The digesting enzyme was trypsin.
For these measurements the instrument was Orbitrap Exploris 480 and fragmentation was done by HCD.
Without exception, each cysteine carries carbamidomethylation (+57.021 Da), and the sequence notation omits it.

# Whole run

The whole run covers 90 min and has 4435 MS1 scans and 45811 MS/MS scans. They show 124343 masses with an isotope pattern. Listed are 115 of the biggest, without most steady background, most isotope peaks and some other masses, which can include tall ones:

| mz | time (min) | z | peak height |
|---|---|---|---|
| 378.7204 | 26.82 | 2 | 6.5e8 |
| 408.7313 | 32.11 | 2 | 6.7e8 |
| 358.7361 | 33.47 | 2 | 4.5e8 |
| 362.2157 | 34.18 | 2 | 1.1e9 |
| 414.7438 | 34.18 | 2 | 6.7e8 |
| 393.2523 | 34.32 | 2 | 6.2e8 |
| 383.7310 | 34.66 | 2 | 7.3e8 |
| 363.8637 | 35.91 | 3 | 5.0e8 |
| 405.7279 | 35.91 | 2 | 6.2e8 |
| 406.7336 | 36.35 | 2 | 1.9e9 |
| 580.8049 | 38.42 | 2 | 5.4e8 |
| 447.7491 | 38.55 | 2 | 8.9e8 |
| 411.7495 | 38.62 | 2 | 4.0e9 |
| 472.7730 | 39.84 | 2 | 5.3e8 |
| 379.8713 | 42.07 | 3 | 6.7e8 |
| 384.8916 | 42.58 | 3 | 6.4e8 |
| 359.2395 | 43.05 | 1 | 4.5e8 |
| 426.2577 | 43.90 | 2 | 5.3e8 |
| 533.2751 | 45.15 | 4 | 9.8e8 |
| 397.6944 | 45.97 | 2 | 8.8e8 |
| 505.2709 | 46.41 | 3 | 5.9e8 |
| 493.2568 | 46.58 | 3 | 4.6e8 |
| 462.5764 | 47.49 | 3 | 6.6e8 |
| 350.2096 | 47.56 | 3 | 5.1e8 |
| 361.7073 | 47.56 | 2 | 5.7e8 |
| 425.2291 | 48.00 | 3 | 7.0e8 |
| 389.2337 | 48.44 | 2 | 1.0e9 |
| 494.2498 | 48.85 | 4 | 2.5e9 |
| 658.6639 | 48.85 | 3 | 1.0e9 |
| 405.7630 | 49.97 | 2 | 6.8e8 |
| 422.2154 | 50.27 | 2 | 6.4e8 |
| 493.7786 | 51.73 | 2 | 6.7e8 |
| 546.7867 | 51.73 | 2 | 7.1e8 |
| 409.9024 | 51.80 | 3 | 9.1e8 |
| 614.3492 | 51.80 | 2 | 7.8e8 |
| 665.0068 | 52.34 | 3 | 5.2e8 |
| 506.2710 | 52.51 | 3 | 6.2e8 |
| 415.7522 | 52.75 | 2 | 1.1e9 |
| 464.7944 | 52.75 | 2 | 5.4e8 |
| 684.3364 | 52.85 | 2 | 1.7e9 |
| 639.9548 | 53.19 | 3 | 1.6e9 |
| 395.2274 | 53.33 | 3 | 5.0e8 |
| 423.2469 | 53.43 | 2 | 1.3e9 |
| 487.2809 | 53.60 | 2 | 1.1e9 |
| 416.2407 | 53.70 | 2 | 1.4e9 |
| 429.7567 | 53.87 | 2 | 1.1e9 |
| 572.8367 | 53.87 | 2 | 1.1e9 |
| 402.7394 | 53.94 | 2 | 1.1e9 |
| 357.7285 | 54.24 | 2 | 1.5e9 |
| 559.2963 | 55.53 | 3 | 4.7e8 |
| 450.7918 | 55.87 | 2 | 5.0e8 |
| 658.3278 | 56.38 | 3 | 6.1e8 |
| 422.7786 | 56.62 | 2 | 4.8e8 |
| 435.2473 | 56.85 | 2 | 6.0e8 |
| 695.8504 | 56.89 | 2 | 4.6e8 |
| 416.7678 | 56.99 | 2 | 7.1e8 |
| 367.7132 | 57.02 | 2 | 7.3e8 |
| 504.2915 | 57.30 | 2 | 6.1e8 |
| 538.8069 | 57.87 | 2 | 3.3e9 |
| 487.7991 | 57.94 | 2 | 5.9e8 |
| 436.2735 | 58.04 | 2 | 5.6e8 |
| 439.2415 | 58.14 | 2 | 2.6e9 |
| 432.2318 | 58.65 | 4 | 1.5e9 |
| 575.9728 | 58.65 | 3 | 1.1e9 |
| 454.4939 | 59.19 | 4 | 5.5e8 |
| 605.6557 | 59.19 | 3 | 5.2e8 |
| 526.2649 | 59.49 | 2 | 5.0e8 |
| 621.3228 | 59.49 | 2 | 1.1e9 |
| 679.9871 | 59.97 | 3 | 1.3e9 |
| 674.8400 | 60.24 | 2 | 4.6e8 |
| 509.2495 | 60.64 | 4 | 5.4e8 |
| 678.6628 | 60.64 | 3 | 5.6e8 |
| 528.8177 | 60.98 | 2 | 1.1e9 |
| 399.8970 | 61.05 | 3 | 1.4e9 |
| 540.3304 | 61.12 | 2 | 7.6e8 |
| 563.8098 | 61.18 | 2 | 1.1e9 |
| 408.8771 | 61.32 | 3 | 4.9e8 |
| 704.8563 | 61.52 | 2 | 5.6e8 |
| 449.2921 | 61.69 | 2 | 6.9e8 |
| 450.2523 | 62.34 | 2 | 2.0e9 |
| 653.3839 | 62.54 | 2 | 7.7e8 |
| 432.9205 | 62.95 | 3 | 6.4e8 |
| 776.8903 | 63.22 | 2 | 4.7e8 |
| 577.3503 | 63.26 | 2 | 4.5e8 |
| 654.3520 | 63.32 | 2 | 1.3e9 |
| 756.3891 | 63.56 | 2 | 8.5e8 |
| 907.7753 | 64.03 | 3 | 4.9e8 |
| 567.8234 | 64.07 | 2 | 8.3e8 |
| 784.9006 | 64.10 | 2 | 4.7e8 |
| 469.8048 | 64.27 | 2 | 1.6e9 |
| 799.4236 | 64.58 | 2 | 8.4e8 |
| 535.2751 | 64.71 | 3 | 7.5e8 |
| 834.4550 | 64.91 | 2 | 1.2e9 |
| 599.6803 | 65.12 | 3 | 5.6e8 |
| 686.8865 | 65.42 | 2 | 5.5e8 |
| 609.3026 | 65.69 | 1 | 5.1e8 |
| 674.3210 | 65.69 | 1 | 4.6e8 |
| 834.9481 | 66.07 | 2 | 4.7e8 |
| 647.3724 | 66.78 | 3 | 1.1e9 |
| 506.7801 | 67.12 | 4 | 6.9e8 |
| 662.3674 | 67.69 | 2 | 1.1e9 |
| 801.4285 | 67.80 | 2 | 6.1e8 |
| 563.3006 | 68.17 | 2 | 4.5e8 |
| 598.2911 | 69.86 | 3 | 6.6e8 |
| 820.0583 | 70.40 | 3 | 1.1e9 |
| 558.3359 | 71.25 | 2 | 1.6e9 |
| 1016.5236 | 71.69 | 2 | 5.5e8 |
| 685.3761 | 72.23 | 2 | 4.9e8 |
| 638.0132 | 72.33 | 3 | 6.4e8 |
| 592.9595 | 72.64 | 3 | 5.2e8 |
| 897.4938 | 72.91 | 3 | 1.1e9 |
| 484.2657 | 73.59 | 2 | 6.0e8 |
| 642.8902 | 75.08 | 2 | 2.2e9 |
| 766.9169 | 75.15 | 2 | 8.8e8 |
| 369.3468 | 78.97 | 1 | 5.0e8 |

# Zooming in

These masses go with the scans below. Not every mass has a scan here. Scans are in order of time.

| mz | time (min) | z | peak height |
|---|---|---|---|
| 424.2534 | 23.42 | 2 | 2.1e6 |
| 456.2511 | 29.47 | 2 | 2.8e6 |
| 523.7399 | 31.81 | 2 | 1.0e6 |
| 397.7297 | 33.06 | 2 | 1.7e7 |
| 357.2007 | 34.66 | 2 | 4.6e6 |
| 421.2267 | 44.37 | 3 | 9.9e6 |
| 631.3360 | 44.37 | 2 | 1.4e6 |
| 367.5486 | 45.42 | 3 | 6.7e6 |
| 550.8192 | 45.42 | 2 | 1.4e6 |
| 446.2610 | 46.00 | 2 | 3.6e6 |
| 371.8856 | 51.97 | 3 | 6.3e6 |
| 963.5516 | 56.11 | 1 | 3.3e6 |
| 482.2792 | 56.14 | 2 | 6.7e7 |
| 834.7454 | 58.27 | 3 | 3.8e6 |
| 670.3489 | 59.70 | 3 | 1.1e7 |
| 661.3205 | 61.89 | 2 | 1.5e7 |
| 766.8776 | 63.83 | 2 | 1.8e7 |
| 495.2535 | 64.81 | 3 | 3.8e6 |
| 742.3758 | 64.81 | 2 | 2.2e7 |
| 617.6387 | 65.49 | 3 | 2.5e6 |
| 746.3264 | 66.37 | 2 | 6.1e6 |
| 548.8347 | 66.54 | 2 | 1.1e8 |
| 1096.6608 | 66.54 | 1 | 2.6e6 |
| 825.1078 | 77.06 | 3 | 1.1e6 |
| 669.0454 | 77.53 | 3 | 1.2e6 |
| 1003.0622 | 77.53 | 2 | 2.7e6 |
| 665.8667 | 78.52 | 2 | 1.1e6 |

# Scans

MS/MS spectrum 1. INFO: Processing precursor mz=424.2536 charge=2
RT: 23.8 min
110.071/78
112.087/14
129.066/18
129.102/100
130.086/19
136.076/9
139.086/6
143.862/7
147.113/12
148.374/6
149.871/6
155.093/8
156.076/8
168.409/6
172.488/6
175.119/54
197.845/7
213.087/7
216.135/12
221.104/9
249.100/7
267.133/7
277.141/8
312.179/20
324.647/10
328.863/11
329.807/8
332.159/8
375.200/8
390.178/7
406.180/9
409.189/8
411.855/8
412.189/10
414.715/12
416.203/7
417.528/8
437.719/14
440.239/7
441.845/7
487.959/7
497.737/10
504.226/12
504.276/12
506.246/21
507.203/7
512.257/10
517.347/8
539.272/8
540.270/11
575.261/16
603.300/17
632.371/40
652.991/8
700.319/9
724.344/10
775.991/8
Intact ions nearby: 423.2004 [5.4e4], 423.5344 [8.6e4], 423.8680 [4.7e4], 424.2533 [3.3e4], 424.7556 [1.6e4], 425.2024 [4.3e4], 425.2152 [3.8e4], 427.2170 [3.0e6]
ID: unknown

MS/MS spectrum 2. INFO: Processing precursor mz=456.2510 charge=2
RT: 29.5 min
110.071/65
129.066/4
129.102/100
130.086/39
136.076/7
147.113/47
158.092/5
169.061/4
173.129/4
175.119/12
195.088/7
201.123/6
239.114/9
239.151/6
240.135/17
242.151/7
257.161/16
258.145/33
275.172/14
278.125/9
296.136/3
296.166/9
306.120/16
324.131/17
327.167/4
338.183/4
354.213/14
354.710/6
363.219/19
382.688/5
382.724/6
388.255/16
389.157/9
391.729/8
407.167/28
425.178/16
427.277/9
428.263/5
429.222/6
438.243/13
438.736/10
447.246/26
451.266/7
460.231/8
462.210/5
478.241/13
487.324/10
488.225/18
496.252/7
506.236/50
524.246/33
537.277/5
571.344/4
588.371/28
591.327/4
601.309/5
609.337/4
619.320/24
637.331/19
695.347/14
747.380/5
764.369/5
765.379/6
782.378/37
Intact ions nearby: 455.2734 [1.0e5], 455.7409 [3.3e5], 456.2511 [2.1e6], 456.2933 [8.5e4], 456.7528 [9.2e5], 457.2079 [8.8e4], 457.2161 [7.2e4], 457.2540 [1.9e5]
ID: EGHTVIQK
Certainty: 99%
Peak annotations:
y1-H2O 129.102
H immonium 110.071
b5-H2O 506.236
y1 147.113
y1-NH3 130.086
y2-NH3 258.145
b5 524.246
y5 588.371
b4-H2O 407.167
precursor-H2O^2 447.246
b6-H2O 619.320
y6^2 363.219
b6 637.331
b3 324.131
y2-H2O 257.161
y3 388.255
b3-H2O 306.120
b4 425.178
y6-H2O^2 354.213
y2 275.172
y4 487.324
internal HT 239.114
y7^2 391.729
internal GH 195.088
internal HTVI 451.266
a5 496.252
internal IQ 242.151
y7-H2O^2 382.724
internal TV 201.123
b7-H2O 747.380
y5-NH3 571.344
a6 609.337
internal TV-CO 173.129
b2-H2O 169.061
internal HTV 338.183
a3 296.136

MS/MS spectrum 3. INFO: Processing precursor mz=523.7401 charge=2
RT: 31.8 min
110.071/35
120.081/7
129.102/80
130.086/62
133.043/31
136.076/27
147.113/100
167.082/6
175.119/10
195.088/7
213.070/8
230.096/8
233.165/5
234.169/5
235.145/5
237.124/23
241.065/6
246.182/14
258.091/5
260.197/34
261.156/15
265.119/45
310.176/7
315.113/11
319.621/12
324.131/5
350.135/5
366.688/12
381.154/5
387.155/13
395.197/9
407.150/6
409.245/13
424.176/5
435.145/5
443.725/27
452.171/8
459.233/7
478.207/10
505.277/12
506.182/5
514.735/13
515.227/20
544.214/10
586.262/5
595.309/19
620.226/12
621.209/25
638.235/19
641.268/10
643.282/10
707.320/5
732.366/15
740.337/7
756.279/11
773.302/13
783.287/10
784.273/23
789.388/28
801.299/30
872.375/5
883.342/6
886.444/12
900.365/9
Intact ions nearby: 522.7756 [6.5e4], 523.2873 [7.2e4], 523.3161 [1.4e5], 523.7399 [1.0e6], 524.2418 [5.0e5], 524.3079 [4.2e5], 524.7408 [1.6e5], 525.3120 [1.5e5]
ID: CPGHADYVK
Certainty: 99%
Peak annotations:
y1 147.113
y1-H2O 129.102
y1-NH3 130.086
H immonium 110.071
a1 133.043
b7 801.299
y7 789.388
y8^2 443.725
Y immonium 136.076
precursor-NH3^2 515.227
b6 638.235
y5 595.309
y6 732.366
y2 246.182
precursor-H2O^2 514.735
a7 773.302
y3 409.245
b6^2 319.621
y8 886.444
y6^2 366.688
b6-H2O 620.226
b3 315.113
b7-H2O 783.287
internal PGHAD 478.207
internal PGHADY 641.268
b8 900.365
y7^2 395.197
a2 230.096
b4 452.171
internal GH 195.088
internal ADY 350.135
internal GHAD 381.154
a4 424.176
b2 258.091
a8 872.375
internal HAD 324.131

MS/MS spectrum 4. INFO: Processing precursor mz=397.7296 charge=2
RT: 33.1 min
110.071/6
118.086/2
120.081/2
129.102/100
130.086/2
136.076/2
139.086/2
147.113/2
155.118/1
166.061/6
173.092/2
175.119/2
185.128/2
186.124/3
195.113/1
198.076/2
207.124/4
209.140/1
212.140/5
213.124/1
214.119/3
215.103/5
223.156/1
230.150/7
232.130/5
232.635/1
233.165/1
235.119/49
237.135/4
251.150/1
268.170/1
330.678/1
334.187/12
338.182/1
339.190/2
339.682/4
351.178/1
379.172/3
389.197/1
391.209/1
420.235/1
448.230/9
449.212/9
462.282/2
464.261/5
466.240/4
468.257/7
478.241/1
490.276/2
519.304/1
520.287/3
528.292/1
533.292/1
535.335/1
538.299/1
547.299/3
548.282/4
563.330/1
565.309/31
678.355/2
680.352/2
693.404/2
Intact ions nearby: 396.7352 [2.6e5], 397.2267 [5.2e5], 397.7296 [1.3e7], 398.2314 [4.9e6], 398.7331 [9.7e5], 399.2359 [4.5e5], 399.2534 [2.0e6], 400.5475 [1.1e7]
ID: TKPHVNV
Certainty: 99%
Peak annotations:
y5 565.309
internal PHV 334.187
internal PHVN 448.230
y4 468.257
b2 230.150
H immonium 110.071
y2 232.130
y2-NH3 215.103
b2-H2O 212.140
b4 464.261
y5-NH3 548.282
y2-H2O 214.119
y1 118.086
b6^2 339.190
internal KPHV 462.282
y6 693.404
b4^2 232.635
b2-NH3 213.124
internal HVN 351.178
b6-NH3^2 330.678
a5 535.335
b5 563.330

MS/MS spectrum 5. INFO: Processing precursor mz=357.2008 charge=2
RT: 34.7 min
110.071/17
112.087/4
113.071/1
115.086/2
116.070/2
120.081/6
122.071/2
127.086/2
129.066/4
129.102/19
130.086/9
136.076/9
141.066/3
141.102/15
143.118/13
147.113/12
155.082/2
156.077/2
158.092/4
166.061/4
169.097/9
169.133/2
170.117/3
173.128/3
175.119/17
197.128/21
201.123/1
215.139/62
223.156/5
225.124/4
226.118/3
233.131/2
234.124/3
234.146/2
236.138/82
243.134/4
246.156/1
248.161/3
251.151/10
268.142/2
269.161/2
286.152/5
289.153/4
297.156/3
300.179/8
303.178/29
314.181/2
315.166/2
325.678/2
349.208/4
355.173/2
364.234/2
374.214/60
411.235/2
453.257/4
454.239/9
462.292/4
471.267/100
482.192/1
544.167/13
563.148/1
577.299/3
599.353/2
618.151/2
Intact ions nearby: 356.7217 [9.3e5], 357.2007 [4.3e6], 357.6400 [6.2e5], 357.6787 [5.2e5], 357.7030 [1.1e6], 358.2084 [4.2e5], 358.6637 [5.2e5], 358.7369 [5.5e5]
ID: ELPAGAR
Certainty: 90%
Peak annotations:
y5 471.267
y5^2 236.138
a2 215.139
y4 374.214
y3 303.178
y1 175.119
internal PA-CO 141.102
internal PA 169.097
y5-NH3 454.239
y3-NH3 286.152
b2-H2O 225.124
y1-NH3 158.092
internal AG 129.066
R-NH3 immonium 112.087
b2 243.134
internal PAG 226.118
internal PAGA 297.156
y2 246.156

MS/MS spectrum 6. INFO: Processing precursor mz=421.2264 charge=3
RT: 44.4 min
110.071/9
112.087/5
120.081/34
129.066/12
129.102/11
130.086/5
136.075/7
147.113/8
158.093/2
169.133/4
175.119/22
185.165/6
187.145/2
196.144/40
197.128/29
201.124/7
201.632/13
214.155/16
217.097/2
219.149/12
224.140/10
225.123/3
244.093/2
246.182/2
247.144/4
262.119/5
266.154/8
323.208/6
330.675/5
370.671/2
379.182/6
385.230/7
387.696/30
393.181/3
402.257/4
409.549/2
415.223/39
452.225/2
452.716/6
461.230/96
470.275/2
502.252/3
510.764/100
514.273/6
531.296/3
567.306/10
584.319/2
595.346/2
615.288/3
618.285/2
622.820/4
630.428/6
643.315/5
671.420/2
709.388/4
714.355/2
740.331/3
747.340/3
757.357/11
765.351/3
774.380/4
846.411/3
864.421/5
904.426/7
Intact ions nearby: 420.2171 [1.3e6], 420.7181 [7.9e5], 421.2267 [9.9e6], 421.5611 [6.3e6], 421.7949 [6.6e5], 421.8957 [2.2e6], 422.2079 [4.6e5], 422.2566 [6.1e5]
ID: QIVFNEEARR
Certainty: 99%
Peak annotations:
y8^2 510.764
y7^2 461.230
precursor-H2O^3 415.223
F immonium 120.081
y6^2 387.696
y1 175.119
a2 214.155
y3^2 201.632
internal VF-CO 219.149
y6-NH3 757.357
b2-H2O 224.140
y9^2 567.306
y4^2 266.154
y3-NH3 385.230
y7-NH3 904.426
b3-H2O 323.208
y4-NH3 514.273
y7-NH3^2 452.716
y6-NH3^2 379.182
R-NH3 immonium 112.087
y5-NH3 643.315
internal FN 262.119
y5^2 330.675
internal VF 247.144
y6 774.380
y3 402.257
y8-NH3^2 502.252
y4 531.296
b2-NH3 225.123
y7-H2O^2 452.225
internal NE 244.093
b5-H2O 584.319
y1-NH3 158.093
b4-H2O 470.275

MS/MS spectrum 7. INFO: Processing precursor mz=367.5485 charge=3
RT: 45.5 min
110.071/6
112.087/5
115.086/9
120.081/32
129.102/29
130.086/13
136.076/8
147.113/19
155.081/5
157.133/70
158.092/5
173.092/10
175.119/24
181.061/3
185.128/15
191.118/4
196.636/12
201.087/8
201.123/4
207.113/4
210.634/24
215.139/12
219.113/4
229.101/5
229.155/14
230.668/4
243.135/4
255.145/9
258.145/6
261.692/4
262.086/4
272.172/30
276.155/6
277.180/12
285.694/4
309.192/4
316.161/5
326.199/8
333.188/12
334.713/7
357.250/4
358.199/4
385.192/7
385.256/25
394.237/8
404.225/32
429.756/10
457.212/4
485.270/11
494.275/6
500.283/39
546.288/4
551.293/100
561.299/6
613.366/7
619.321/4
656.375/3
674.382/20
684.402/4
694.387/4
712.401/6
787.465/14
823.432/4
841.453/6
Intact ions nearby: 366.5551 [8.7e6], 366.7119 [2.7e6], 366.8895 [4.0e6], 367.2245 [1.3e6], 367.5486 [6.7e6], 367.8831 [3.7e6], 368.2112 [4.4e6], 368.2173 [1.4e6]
ID: IEALLREEK
Certainty: 99%
Peak annotations:
y1-H2O 129.102
y5 674.382
y1 147.113
y6 787.465
y1-NH3 130.086
a2 215.139
y8-H2O^2 485.270
y7^2 429.756
y6^2 394.237
y4 561.299
y2 276.155
y8^2 494.275
y2-H2O 258.145
R-NH3 immonium 112.087
b2 243.135
y5-H2O 656.375
Looks chimeric with: KKPMIDLPR (3+, m/z 366.55): y1 175.119, y2 272.172, y3 385.256, y4 500.283, y5 613.366, y7 841.453

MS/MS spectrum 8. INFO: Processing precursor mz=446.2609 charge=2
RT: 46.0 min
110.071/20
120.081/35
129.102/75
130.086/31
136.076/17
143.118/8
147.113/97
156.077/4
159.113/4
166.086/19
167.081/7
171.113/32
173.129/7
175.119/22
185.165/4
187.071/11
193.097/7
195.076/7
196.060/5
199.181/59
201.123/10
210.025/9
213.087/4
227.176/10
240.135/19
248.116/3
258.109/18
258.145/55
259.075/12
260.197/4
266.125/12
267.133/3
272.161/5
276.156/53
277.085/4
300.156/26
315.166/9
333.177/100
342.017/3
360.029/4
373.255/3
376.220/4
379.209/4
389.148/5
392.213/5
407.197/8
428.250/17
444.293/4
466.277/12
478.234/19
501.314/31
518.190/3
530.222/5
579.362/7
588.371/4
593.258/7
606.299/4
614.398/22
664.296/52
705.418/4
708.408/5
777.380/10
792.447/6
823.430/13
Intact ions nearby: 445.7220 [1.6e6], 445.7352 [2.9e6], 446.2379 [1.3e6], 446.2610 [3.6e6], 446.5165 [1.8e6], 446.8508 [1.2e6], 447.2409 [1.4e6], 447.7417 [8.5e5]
ID: VSSLLSSAK
Certainty: 65%
Peak annotations:
y1 147.113
y1-H2O 129.102
y1-NH3 130.086
y2-NH3 201.123
y8 792.447
y4 392.213
y7 705.418
a2 159.113

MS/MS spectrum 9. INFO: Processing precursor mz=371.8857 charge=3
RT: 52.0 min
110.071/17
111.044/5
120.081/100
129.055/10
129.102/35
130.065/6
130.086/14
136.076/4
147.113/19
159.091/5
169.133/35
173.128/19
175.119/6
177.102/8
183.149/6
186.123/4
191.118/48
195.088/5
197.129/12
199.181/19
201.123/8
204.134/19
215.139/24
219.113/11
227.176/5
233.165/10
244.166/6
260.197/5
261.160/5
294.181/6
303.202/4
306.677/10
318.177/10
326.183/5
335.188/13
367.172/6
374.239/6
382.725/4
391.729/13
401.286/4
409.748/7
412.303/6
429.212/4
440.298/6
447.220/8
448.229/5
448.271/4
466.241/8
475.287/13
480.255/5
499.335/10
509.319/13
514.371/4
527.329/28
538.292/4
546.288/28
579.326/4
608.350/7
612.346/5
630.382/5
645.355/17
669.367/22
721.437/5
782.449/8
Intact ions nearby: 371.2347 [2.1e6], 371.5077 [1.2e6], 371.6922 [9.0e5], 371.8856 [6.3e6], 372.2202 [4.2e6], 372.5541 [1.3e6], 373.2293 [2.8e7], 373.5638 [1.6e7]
ID: AFLLGHTAVGK
Certainty: 99%
Peak annotations:
F immonium 120.081
a2 191.118
y1-H2O 129.102
y7 669.367
internal LL-CO 199.181
y1 147.113
y2 204.134
H immonium 110.071
y1-NH3 130.086
y7^2 335.188
y8^2 391.729
y5 475.287
b2 219.113
y6^2 306.677
internal FL-CO 233.165
y8 782.449
y4 374.239
internal GHTA 367.172
internal GH 195.088
y6 612.346
internal FL 261.160
internal LL 227.176
y7-H2O^2 326.183
y3 303.202
y2-H2O 186.123
y9^2 448.271
y8-H2O^2 382.725

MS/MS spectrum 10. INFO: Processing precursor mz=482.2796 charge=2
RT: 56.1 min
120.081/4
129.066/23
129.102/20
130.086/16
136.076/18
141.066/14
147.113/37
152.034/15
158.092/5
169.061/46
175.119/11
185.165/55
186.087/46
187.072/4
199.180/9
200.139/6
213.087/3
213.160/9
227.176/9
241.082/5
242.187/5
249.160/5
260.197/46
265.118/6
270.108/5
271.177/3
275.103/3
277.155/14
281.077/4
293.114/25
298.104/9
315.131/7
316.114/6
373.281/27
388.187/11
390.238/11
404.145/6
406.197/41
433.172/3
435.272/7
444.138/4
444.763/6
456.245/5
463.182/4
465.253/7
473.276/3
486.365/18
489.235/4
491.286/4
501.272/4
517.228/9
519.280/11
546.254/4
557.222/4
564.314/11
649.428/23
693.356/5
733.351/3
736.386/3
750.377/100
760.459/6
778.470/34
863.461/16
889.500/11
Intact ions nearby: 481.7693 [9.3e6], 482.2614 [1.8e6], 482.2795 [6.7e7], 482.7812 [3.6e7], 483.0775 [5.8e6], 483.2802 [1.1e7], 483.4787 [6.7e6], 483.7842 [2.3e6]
ID: GQEYLILK
Certainty: 99%
Peak annotations:
y2 260.197
b2-NH3 169.061
b2 186.087
internal EYL 406.197
y1 147.113
y6 778.470
y3 373.281
y5 649.428
y1-H2O 129.102
Y immonium 136.076
y4 486.365
y1-NH3 130.086
internal EYLI 519.280
y7-NH3 889.500
internal YLI 390.238
internal EYL-H2O 388.187
b3-NH3 298.104
b3 315.131
y7-H2O^2 444.763
y6-H2O 760.459
y2-H2O 242.187
a2 158.092
precursor-H2O^2 473.276

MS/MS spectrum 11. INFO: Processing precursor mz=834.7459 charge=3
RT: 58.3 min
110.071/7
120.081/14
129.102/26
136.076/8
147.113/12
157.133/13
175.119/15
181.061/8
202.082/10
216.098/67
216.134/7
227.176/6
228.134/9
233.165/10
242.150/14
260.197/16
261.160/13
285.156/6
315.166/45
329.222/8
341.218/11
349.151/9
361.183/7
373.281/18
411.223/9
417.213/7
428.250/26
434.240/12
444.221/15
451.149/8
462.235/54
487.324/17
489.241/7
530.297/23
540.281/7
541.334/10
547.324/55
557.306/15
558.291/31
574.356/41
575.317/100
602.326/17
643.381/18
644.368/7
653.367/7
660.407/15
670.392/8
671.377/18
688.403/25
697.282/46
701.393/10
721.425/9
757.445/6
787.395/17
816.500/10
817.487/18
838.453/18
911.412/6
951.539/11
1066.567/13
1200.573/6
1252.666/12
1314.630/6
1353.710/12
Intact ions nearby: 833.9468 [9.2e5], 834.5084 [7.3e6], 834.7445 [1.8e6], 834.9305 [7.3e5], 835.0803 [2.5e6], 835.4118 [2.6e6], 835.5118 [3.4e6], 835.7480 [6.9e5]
ID: SQVFSTAADNQTSVDIHVLQGER
Certainty: 99%
Peak annotations:
b2 216.098
b4 462.235
b3 315.166
y7 838.453
y5 602.326
b4-H2O 444.221
y1 175.119
F immonium 120.081
y9 1066.567
a4 434.240
y12 1353.710
y11 1252.666
y8 951.539
internal VLQ 341.218
y6 701.393
y3 361.183
y4 489.241
H immonium 110.071

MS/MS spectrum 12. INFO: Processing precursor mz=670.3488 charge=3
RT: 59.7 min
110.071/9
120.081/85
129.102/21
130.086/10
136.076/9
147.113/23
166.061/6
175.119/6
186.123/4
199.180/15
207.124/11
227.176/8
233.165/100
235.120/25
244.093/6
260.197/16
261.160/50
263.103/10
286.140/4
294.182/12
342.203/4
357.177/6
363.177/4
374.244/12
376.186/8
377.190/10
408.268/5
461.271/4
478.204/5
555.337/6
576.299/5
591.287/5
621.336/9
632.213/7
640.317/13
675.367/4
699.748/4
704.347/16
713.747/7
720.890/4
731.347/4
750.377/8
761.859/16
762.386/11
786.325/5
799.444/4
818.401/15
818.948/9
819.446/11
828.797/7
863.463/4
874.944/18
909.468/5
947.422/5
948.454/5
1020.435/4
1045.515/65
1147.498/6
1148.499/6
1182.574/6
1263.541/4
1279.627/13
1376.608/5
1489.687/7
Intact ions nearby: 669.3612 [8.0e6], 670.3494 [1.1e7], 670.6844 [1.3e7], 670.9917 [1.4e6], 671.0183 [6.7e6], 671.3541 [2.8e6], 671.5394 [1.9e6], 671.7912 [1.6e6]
ID: FILLDGAPHPADSNTAEIK
Certainty: 99%
Peak annotations:
a2 233.165
F immonium 120.081
y10 1045.515
b2 261.160
internal PH 235.120
y1 147.113
y1-H2O 129.102
y17^2 874.944
y14^2 704.347
y15^2 761.859
y2 260.197
y16^2 818.401
internal IL-CO 199.180
y12 1279.627
y12^2 640.317
b3 374.244
internal PH-CO 207.124
y1-NH3 130.086
H immonium 110.071
internal IL 227.176
internal LDGA 357.177
y11 1182.574
internal DGA 244.093
y9 948.454
internal GAPH 363.177
internal LLD 342.203
internal LDG 286.140
y6 675.367

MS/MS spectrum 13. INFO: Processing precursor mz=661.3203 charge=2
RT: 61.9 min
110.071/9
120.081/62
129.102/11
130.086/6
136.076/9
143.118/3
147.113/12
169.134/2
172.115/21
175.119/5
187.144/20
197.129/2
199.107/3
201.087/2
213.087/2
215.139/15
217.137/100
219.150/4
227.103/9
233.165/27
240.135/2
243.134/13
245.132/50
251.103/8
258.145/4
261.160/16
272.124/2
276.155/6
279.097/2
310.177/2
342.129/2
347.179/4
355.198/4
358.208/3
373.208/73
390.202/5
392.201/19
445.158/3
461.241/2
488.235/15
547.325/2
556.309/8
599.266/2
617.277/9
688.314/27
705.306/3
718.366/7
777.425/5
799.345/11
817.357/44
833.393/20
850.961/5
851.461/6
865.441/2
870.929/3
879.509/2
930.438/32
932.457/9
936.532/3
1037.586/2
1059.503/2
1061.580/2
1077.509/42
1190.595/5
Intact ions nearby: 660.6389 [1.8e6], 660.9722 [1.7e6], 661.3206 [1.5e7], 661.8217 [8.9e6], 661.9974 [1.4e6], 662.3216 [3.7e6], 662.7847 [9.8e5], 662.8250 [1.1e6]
ID: MLFLEAEDPEK
Certainty: 99%
Peak annotations:
a2 217.137
y3 373.208
F immonium 120.081
b2 245.132
y7 817.357
y9 1077.509
y8 930.438
internal LF-CO 233.165
y6 688.314
b3 392.201
internal LF 261.160
y4 488.235
internal LE-CO 215.139
internal LE 243.134
y1 147.113
y1-H2O 129.102
y7-H2O 799.345
y5 617.277
internal PE 227.103
y1-NH3 130.086
y2 276.155
internal FLE 390.202
y10 1190.595
y3-H2O 355.198
y2-H2O 258.145
internal PE-CO 199.107
internal EAED 445.158
y5-H2O 599.266
internal EA 201.087
internal DP 213.087
internal FLEA 461.241
internal EDP 342.129
y9-H2O 1059.503

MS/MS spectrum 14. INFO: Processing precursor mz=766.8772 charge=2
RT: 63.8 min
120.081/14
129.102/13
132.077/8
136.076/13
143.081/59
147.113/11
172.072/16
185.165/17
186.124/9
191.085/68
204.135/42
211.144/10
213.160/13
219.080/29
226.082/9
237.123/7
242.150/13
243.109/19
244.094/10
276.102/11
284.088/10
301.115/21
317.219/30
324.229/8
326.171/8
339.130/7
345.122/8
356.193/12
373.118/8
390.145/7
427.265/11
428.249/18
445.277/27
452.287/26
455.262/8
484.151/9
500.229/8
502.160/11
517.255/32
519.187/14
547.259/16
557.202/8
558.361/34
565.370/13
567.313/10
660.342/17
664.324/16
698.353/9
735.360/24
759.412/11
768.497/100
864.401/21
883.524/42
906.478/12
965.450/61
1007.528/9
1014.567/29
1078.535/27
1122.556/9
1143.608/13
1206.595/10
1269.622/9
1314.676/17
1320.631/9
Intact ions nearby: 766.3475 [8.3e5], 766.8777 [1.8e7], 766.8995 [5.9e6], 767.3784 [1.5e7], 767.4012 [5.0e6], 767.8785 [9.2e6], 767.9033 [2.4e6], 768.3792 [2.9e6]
ID: SMGNEMDPILQIGK
Certainty: 99%
Peak annotations:
y7 768.497
a2 191.085
y8 883.524
y2 204.135
y5 558.361
y3 317.219
y9 1014.567
b2 219.080
y4 445.277
internal PILQ 452.287
internal GNE 301.115
y4-NH3 428.249
y12 1314.676
internal GN 172.072
b5 519.187
y1-H2O 129.102
y10 1143.608
internal PILQI 565.370
internal LQ 242.150
y4-H2O 427.265
b5-NH3 502.160
y1 147.113
b3 276.102
internal PI 211.144
internal NE 244.094
internal NE-H2O 226.082
y2-H2O 186.124
internal DPI 326.171
internal PIL 324.229
b4-NH3 373.118
b4 390.145
Looks chimeric with: VLNQLTEAFPNMR (2+, m/z 766.90): b2 213.160, b4 455.262, y4 517.255, y5 664.324, y6 735.360, y7 864.401, y8 965.450, y9 1078.535, y10 1206.595, y11 1320.631

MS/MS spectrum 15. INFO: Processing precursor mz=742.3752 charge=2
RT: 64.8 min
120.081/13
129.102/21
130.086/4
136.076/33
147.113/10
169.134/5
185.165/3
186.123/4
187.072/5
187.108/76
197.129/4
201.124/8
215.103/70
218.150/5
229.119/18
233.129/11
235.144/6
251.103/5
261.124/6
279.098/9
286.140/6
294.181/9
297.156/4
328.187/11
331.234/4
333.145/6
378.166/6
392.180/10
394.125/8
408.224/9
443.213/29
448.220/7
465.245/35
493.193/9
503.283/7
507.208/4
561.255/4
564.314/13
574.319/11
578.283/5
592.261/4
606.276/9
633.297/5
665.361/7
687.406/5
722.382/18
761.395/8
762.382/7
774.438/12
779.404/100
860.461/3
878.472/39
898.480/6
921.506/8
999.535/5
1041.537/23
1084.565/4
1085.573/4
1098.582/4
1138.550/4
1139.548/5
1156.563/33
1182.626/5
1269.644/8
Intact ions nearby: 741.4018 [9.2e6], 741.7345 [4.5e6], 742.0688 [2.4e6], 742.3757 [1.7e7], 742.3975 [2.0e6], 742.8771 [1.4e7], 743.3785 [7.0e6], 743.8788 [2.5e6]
ID: DVIDYVGGTVGNFK
Certainty: 99%
Peak annotations:
y8 779.404
a2 187.108
b2 215.103
y9 878.472
y4 465.245
y11 1156.563
Y immonium 136.076
b4 443.213
y10 1041.537
y1-H2O 129.102
y7 722.382
internal ID 229.119
y5 564.314
F immonium 120.081
b3 328.187
internal IDY 392.180
y1 147.113
y2 294.181
b5 606.276
y3 408.224
internal DY 279.098
internal TV 201.124
y12 1269.644
y8-H2O 761.395
y4-NH3 448.220
y6 665.361
y8-NH3 762.382
internal DYV 378.166
internal DY-CO 251.103
a5 578.283
y11-H2O isotope 1139.548
y1-NH3 130.086
y11-H2O 1138.550
y9-H2O 860.461
Looks chimeric with: GKPVLSASVNSPYFSIAGDIAK (3+, m/z 741.07): b2 186.123, y2 218.150, y3 331.234, y5 503.283, y6 574.319, y7 687.406, y8 774.438, y9 921.506, y10 1084.565

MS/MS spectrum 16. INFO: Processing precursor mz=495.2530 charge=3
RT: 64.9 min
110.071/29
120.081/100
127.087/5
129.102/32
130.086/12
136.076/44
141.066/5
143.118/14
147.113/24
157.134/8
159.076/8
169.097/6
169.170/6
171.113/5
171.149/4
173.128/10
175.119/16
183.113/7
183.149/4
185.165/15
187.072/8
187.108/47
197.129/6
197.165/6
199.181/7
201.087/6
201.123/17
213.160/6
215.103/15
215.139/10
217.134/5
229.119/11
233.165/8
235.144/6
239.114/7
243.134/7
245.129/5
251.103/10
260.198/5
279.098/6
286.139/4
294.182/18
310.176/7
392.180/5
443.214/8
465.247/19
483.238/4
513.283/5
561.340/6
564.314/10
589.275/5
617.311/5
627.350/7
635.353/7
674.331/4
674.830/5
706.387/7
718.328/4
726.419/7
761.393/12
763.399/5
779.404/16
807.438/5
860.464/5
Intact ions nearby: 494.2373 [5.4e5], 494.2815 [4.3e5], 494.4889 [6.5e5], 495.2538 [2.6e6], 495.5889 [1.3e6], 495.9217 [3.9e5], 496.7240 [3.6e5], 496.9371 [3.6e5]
The same neutral mass as scan 15, in a different charge state and at about the same time. Recurring here: scan 15's b2, b4, y1, y2, y4, y5 and y8.
ID: DVIDYVGGTVGNFK
Certainty: 99%
Peak annotations:
F immonium 120.081
a2 187.108
Y immonium 136.076
y1-H2O 129.102
y1 147.113
y4 465.247
y2 294.182
internal TV 201.123
y8 779.404
b2 215.103
internal VI-CO 185.165
y1-NH3 130.086
y8-H2O 761.393
internal ID 229.119
y5 564.314
internal TV-CO 173.128
internal DY-CO 251.103
b4 443.214
internal GT 159.076
b3-H2O 310.176
internal TV-H2O 183.113
internal DY 279.098
internal VI 213.160
internal IDY 392.180
internal GT-H2O 141.066
y9-H2O 860.464

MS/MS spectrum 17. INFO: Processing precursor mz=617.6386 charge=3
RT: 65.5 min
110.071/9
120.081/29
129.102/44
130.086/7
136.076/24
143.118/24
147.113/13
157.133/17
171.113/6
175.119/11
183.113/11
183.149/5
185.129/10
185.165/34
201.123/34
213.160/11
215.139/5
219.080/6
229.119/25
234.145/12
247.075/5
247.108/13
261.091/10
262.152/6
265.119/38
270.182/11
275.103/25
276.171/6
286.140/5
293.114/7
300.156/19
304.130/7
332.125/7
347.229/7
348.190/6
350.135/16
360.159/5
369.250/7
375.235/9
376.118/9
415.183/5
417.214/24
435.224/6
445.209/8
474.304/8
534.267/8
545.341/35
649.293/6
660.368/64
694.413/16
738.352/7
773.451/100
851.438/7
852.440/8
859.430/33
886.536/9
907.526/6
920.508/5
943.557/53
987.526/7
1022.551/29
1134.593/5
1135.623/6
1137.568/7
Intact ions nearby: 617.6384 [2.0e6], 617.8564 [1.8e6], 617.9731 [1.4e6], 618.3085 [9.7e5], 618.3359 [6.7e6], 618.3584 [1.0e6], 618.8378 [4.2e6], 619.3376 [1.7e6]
ID: LDMEVEFKPIDWNSK
Certainty: 99%
Peak annotations:
y1-H2O 129.102
a2 201.123
y7 859.430
F immonium 120.081
b2 229.119
y1 147.113
y2 234.145
y4 534.267
y1-NH3 130.086
y8 987.526
y3 348.190
y5 649.293
y9 1134.593
b3 360.159
Looks chimeric with: EYGIIDAVISR (2+, m/z 618.34): y1 175.119, y2 262.152, b2 293.114, b3 350.135, y3 375.235, y4 474.304, y5 545.341, y6 660.368, y7 773.451, y8 886.536, y9 943.557

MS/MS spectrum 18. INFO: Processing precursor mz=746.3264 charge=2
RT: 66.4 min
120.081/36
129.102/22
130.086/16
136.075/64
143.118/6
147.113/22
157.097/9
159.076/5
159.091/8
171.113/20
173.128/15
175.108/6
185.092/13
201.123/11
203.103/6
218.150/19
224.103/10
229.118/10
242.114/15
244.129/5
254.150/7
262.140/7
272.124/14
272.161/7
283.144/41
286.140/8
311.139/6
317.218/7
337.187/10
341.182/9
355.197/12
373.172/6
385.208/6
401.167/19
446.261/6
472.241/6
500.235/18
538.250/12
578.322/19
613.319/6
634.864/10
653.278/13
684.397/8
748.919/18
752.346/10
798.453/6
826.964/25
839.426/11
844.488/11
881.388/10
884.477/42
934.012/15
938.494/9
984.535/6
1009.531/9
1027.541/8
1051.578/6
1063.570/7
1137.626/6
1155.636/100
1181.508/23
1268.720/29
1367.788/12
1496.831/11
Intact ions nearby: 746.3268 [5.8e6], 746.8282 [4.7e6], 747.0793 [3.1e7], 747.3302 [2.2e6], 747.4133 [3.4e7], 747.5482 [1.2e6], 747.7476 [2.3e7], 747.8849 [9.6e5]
ID: YFGGWEVDFEDK
Certainty: 99%
Peak annotations:
Y immonium 136.075
a2 283.144
F immonium 120.081
y10 1181.508
y1-H2O 129.102
y1 147.113
y1-NH3 130.086
y5 653.278
y4 538.250
y6 752.346
y7 881.388
W immonium 159.091
y2 262.140
y3-H2O 373.172
b2 311.139
y2-H2O 244.129

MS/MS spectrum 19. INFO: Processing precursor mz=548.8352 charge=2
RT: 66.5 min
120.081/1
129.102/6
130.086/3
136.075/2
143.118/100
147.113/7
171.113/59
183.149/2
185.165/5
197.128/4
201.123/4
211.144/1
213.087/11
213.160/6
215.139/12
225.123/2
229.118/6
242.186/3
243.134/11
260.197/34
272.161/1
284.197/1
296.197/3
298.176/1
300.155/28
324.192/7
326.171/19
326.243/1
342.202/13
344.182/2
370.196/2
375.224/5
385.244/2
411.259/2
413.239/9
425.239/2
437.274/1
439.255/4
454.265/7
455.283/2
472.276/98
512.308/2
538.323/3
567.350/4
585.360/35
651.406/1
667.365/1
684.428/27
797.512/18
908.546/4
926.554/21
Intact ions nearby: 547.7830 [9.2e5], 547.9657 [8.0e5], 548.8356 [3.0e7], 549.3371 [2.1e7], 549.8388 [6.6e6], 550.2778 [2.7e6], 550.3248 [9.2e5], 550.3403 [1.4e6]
ID: AVELVLPDLK
Certainty: 99%
Peak annotations:
a2 143.118
y4 472.276
b2 171.113
y5 585.360
y2 260.197
b3 300.155
y6 684.428
y8 926.554
internal LPD 326.171
y7 797.512
internal VEL 342.202
internal EL-CO 215.139
internal PD 213.087
internal EL 243.134
b4 413.239
y1 147.113
internal VEL-H2O 324.192
y4-H2O 454.265
internal LV 213.160
internal VE 229.118
y1-H2O 129.102
y3 375.224
internal LV-CO 185.165
y5-H2O 567.350
internal VE-CO 201.123
y8-H2O 908.546
internal LPDL 439.255
y2-H2O 242.186
y1-NH3 130.086
internal EL-H2O 225.123
b5 512.308
a4 385.244
internal VLPD 425.239
internal ELVL 455.283
internal LP-CO 183.149
internal LP 211.144
internal LVL 326.243
a3 272.161

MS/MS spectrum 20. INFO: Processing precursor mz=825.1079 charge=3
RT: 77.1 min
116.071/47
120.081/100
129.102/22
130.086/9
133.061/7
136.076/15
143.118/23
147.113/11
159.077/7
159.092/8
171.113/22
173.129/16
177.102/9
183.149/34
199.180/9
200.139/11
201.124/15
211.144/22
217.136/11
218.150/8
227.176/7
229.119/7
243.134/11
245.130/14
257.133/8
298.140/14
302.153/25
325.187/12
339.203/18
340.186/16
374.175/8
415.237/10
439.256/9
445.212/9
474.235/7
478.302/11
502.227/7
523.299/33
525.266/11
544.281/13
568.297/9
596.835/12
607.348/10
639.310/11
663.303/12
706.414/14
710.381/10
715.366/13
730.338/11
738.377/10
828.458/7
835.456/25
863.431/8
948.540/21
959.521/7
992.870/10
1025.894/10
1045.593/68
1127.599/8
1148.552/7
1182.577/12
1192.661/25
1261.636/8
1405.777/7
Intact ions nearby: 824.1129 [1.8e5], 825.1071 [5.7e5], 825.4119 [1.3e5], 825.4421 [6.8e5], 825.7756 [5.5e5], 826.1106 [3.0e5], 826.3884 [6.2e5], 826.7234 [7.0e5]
ID: AVMLEPIQGEGGVFPLEVEFLAK
Certainty: 99%
Peak annotations:
F immonium 120.081
y9 1045.593
internal PI-CO 183.149
y9^2 523.299
b3 302.153
y10 1192.661
y7 835.456
a2 143.118
internal PI 211.144
b2 171.113
y1-H2O 129.102
y8 948.540
internal PIQ 339.203
internal LEP 340.186
y2-NH3 201.124
y6 706.414
internal ML 245.130
internal PLEVEF 715.366
b5 544.281
y10^2 596.835
b12 1182.577
internal ML-CO 217.136
y4 478.302
internal PIQGE 525.266
y1 147.113
internal LE 243.134
y2-H2O 200.139
y5 607.348
b4 415.237
y1-NH3 130.086
internal PLEV 439.256
internal PLEVE 568.297
y2 218.150
internal MLE 374.175
internal EV 229.119
y13 1405.777

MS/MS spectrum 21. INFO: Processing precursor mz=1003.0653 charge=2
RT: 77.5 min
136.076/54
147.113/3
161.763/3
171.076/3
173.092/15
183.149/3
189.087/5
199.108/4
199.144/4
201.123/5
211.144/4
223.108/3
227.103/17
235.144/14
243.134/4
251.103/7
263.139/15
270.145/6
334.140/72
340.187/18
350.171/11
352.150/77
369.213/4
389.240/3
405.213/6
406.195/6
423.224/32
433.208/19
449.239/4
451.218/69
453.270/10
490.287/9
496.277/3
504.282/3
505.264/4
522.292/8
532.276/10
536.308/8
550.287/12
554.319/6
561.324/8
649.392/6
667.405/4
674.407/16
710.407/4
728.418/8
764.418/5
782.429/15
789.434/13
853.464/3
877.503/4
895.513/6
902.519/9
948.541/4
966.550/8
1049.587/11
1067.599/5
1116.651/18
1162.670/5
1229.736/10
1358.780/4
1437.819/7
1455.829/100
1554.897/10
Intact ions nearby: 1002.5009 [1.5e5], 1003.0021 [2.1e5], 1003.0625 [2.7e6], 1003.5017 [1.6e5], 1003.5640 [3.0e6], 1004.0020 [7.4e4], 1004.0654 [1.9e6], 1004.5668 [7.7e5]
ID: TSYVVPEILTLDLATLEK
Certainty: 90%
Peak annotations:
y13 1455.829
b3 352.150
b3-H2O 334.140
b4 451.218
Y immonium 136.076
a4 423.224
b4-H2O 433.208
internal PEI 340.187
y10 1116.651
internal PE 227.103
y6 674.407
internal AT 173.092
internal YV 263.139
internal YV-CO 235.144
y7 789.434
b5 550.287
internal SYV 350.171
b5-H2O 532.276
internal PEIL 453.270
y11 1229.736
y14 1554.897
y4 490.287
y8 902.519
y5 561.324
a5 522.292
y13^2 728.418
y13-H2O 1437.819
internal SY 251.103
internal PEILT 554.319
b2 189.087
internal PE-CO 199.108
internal VV 199.144
y12 1358.780
internal PEILTL 667.405
internal SYVV 449.239
internal EI 243.134
internal SY-CO 223.108
y3 389.240
b2-H2O 171.076
y1 147.113

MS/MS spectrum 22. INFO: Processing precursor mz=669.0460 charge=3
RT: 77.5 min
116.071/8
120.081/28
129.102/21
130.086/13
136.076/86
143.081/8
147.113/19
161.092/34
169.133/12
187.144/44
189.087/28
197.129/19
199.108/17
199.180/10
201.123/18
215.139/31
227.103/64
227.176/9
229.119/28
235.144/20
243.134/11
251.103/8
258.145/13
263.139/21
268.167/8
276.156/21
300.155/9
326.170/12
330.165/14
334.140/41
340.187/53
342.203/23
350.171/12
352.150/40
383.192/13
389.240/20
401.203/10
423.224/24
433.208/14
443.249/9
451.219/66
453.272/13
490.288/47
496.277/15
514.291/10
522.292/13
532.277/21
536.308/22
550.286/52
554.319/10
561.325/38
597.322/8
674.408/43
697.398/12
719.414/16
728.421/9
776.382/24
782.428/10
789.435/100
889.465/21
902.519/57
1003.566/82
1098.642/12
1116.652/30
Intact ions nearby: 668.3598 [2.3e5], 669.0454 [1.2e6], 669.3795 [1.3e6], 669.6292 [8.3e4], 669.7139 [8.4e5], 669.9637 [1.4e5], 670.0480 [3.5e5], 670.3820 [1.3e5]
Same neutral mass as scan 21, at another charge and at about the same time. The peaks in common include that scan's y3, y4, y5, y6, y7, y8, y10 and y13^2.
ID: TSYVVPEILTLDLATLEK
Certainty: 90%
Peak annotations:
y7 789.435
Y immonium 136.076
y9 1003.566
b4 451.219
internal PE 227.103
y8 902.519
internal PEI 340.187
b5 550.286
y4 490.288
internal LT-CO 187.144
y6 674.408
b3-H2O 334.140
b3 352.150
y5 561.325
a2 161.092
internal LT 215.139
y10 1116.652
internal LD 229.119
b2 189.087
b7 776.382
a4 423.224
internal LDL 342.203
b8 889.465
y1-H2O 129.102
y2 276.156
internal YV 263.139
b5-H2O 532.277
y3 389.240
internal YV-CO 235.144
internal VP 197.129
y1 147.113
internal LD-CO 201.123
internal PE-CO 199.108
y13-H2O^2 719.414
b4-H2O 433.208
internal TLD 330.165
a5 522.292
y2-H2O 258.145
internal PEIL 453.272
y1-NH3 130.086
internal SYV 350.171
y10-H2O 1098.642
internal VP-CO 169.133
internal VPE 326.170
internal EI 243.134
internal IL-CO 199.180
internal DLAT 401.203
internal PEILT 554.319
y13^2 728.421
internal IL 227.176
internal DLA 300.155
y8-NH3^2 443.249
internal SY 251.103

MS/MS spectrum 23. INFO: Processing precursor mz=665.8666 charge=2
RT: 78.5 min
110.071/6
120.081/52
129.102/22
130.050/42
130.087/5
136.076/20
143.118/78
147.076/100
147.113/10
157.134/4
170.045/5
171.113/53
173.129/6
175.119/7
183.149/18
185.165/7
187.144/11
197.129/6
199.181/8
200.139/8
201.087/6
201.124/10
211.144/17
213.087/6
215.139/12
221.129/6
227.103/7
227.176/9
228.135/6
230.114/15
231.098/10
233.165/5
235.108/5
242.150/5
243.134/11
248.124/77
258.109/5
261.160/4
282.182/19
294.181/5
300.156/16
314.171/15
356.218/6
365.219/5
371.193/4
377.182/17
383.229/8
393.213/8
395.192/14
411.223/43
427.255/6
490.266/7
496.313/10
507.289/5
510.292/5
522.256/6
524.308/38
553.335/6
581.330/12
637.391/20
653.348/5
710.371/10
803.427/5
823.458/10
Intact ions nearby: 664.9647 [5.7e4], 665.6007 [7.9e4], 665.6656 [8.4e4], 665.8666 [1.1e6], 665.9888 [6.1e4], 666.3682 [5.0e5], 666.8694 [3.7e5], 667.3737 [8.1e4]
ID: GLEPLAEIIFTQ
Certainty: 99%
Peak annotations:
y1 147.076
a2 143.118
y2 248.124
b2 171.113
F immonium 120.081
internal EPLA 411.223
y1-NH3 130.050
internal PLAEI 524.308
internal PLAEII 637.391
internal PLA 282.182
internal PL-CO 183.149
internal PL 211.144
y3-H2O 377.182
b3 300.156
y2-H2O 230.114
internal LAE 314.171
y3 395.192
b6 581.330
internal LE-CO 215.139
internal LE 243.134
b8 823.458
y2-NH3 231.098
b7 710.371
internal II 227.176
internal II-CO 199.181
internal EP 227.103
y4-H2O 490.266
internal EII 356.218
internal LAEI 427.255
internal AE 201.087
a6 553.335
b5 510.292
internal IF-CO 233.165
y7-H2O 803.427
internal IF 261.160

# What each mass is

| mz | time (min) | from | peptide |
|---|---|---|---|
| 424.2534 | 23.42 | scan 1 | no label |
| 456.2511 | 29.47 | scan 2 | EGHTVIQK |
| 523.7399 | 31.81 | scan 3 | CPGHADYVK |
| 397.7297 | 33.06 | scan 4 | TKPHVNV |
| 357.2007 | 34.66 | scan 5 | ELPAGAR |
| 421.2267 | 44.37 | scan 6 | QIVFNEEARR |
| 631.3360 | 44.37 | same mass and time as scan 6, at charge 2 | QIVFNEEARR |
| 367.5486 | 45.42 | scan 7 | IEALLREEK |
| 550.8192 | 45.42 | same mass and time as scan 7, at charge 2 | IEALLREEK |
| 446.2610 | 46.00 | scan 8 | VSSLLSSAK (uncertain) |
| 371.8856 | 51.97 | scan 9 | AFLLGHTAVGK |
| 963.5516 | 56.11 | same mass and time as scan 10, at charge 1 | GQEYLILK |
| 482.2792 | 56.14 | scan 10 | GQEYLILK |
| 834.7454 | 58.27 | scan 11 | SQVFSTAADNQTSVDIHVLQGER |
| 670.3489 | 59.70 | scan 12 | FILLDGAPHPADSNTAEIK |
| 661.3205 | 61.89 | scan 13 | MLFLEAEDPEK |
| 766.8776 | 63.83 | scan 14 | SMGNEMDPILQIGK |
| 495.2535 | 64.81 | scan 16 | DVIDYVGGTVGNFK |
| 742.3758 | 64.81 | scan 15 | DVIDYVGGTVGNFK |
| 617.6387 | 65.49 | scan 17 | LDMEVEFKPIDWNSK |
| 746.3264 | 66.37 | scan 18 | YFGGWEVDFEDK |
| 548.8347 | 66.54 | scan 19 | AVELVLPDLK |
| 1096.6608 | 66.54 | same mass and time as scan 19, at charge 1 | AVELVLPDLK |
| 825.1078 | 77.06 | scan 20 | AVMLEPIQGEGGVFPLEVEFLAK |
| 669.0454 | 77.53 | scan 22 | TSYVVPEILTLDLATLEK |
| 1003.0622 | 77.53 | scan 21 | TSYVVPEILTLDLATLEK |
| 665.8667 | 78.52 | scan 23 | GLEPLAEIIFTQ |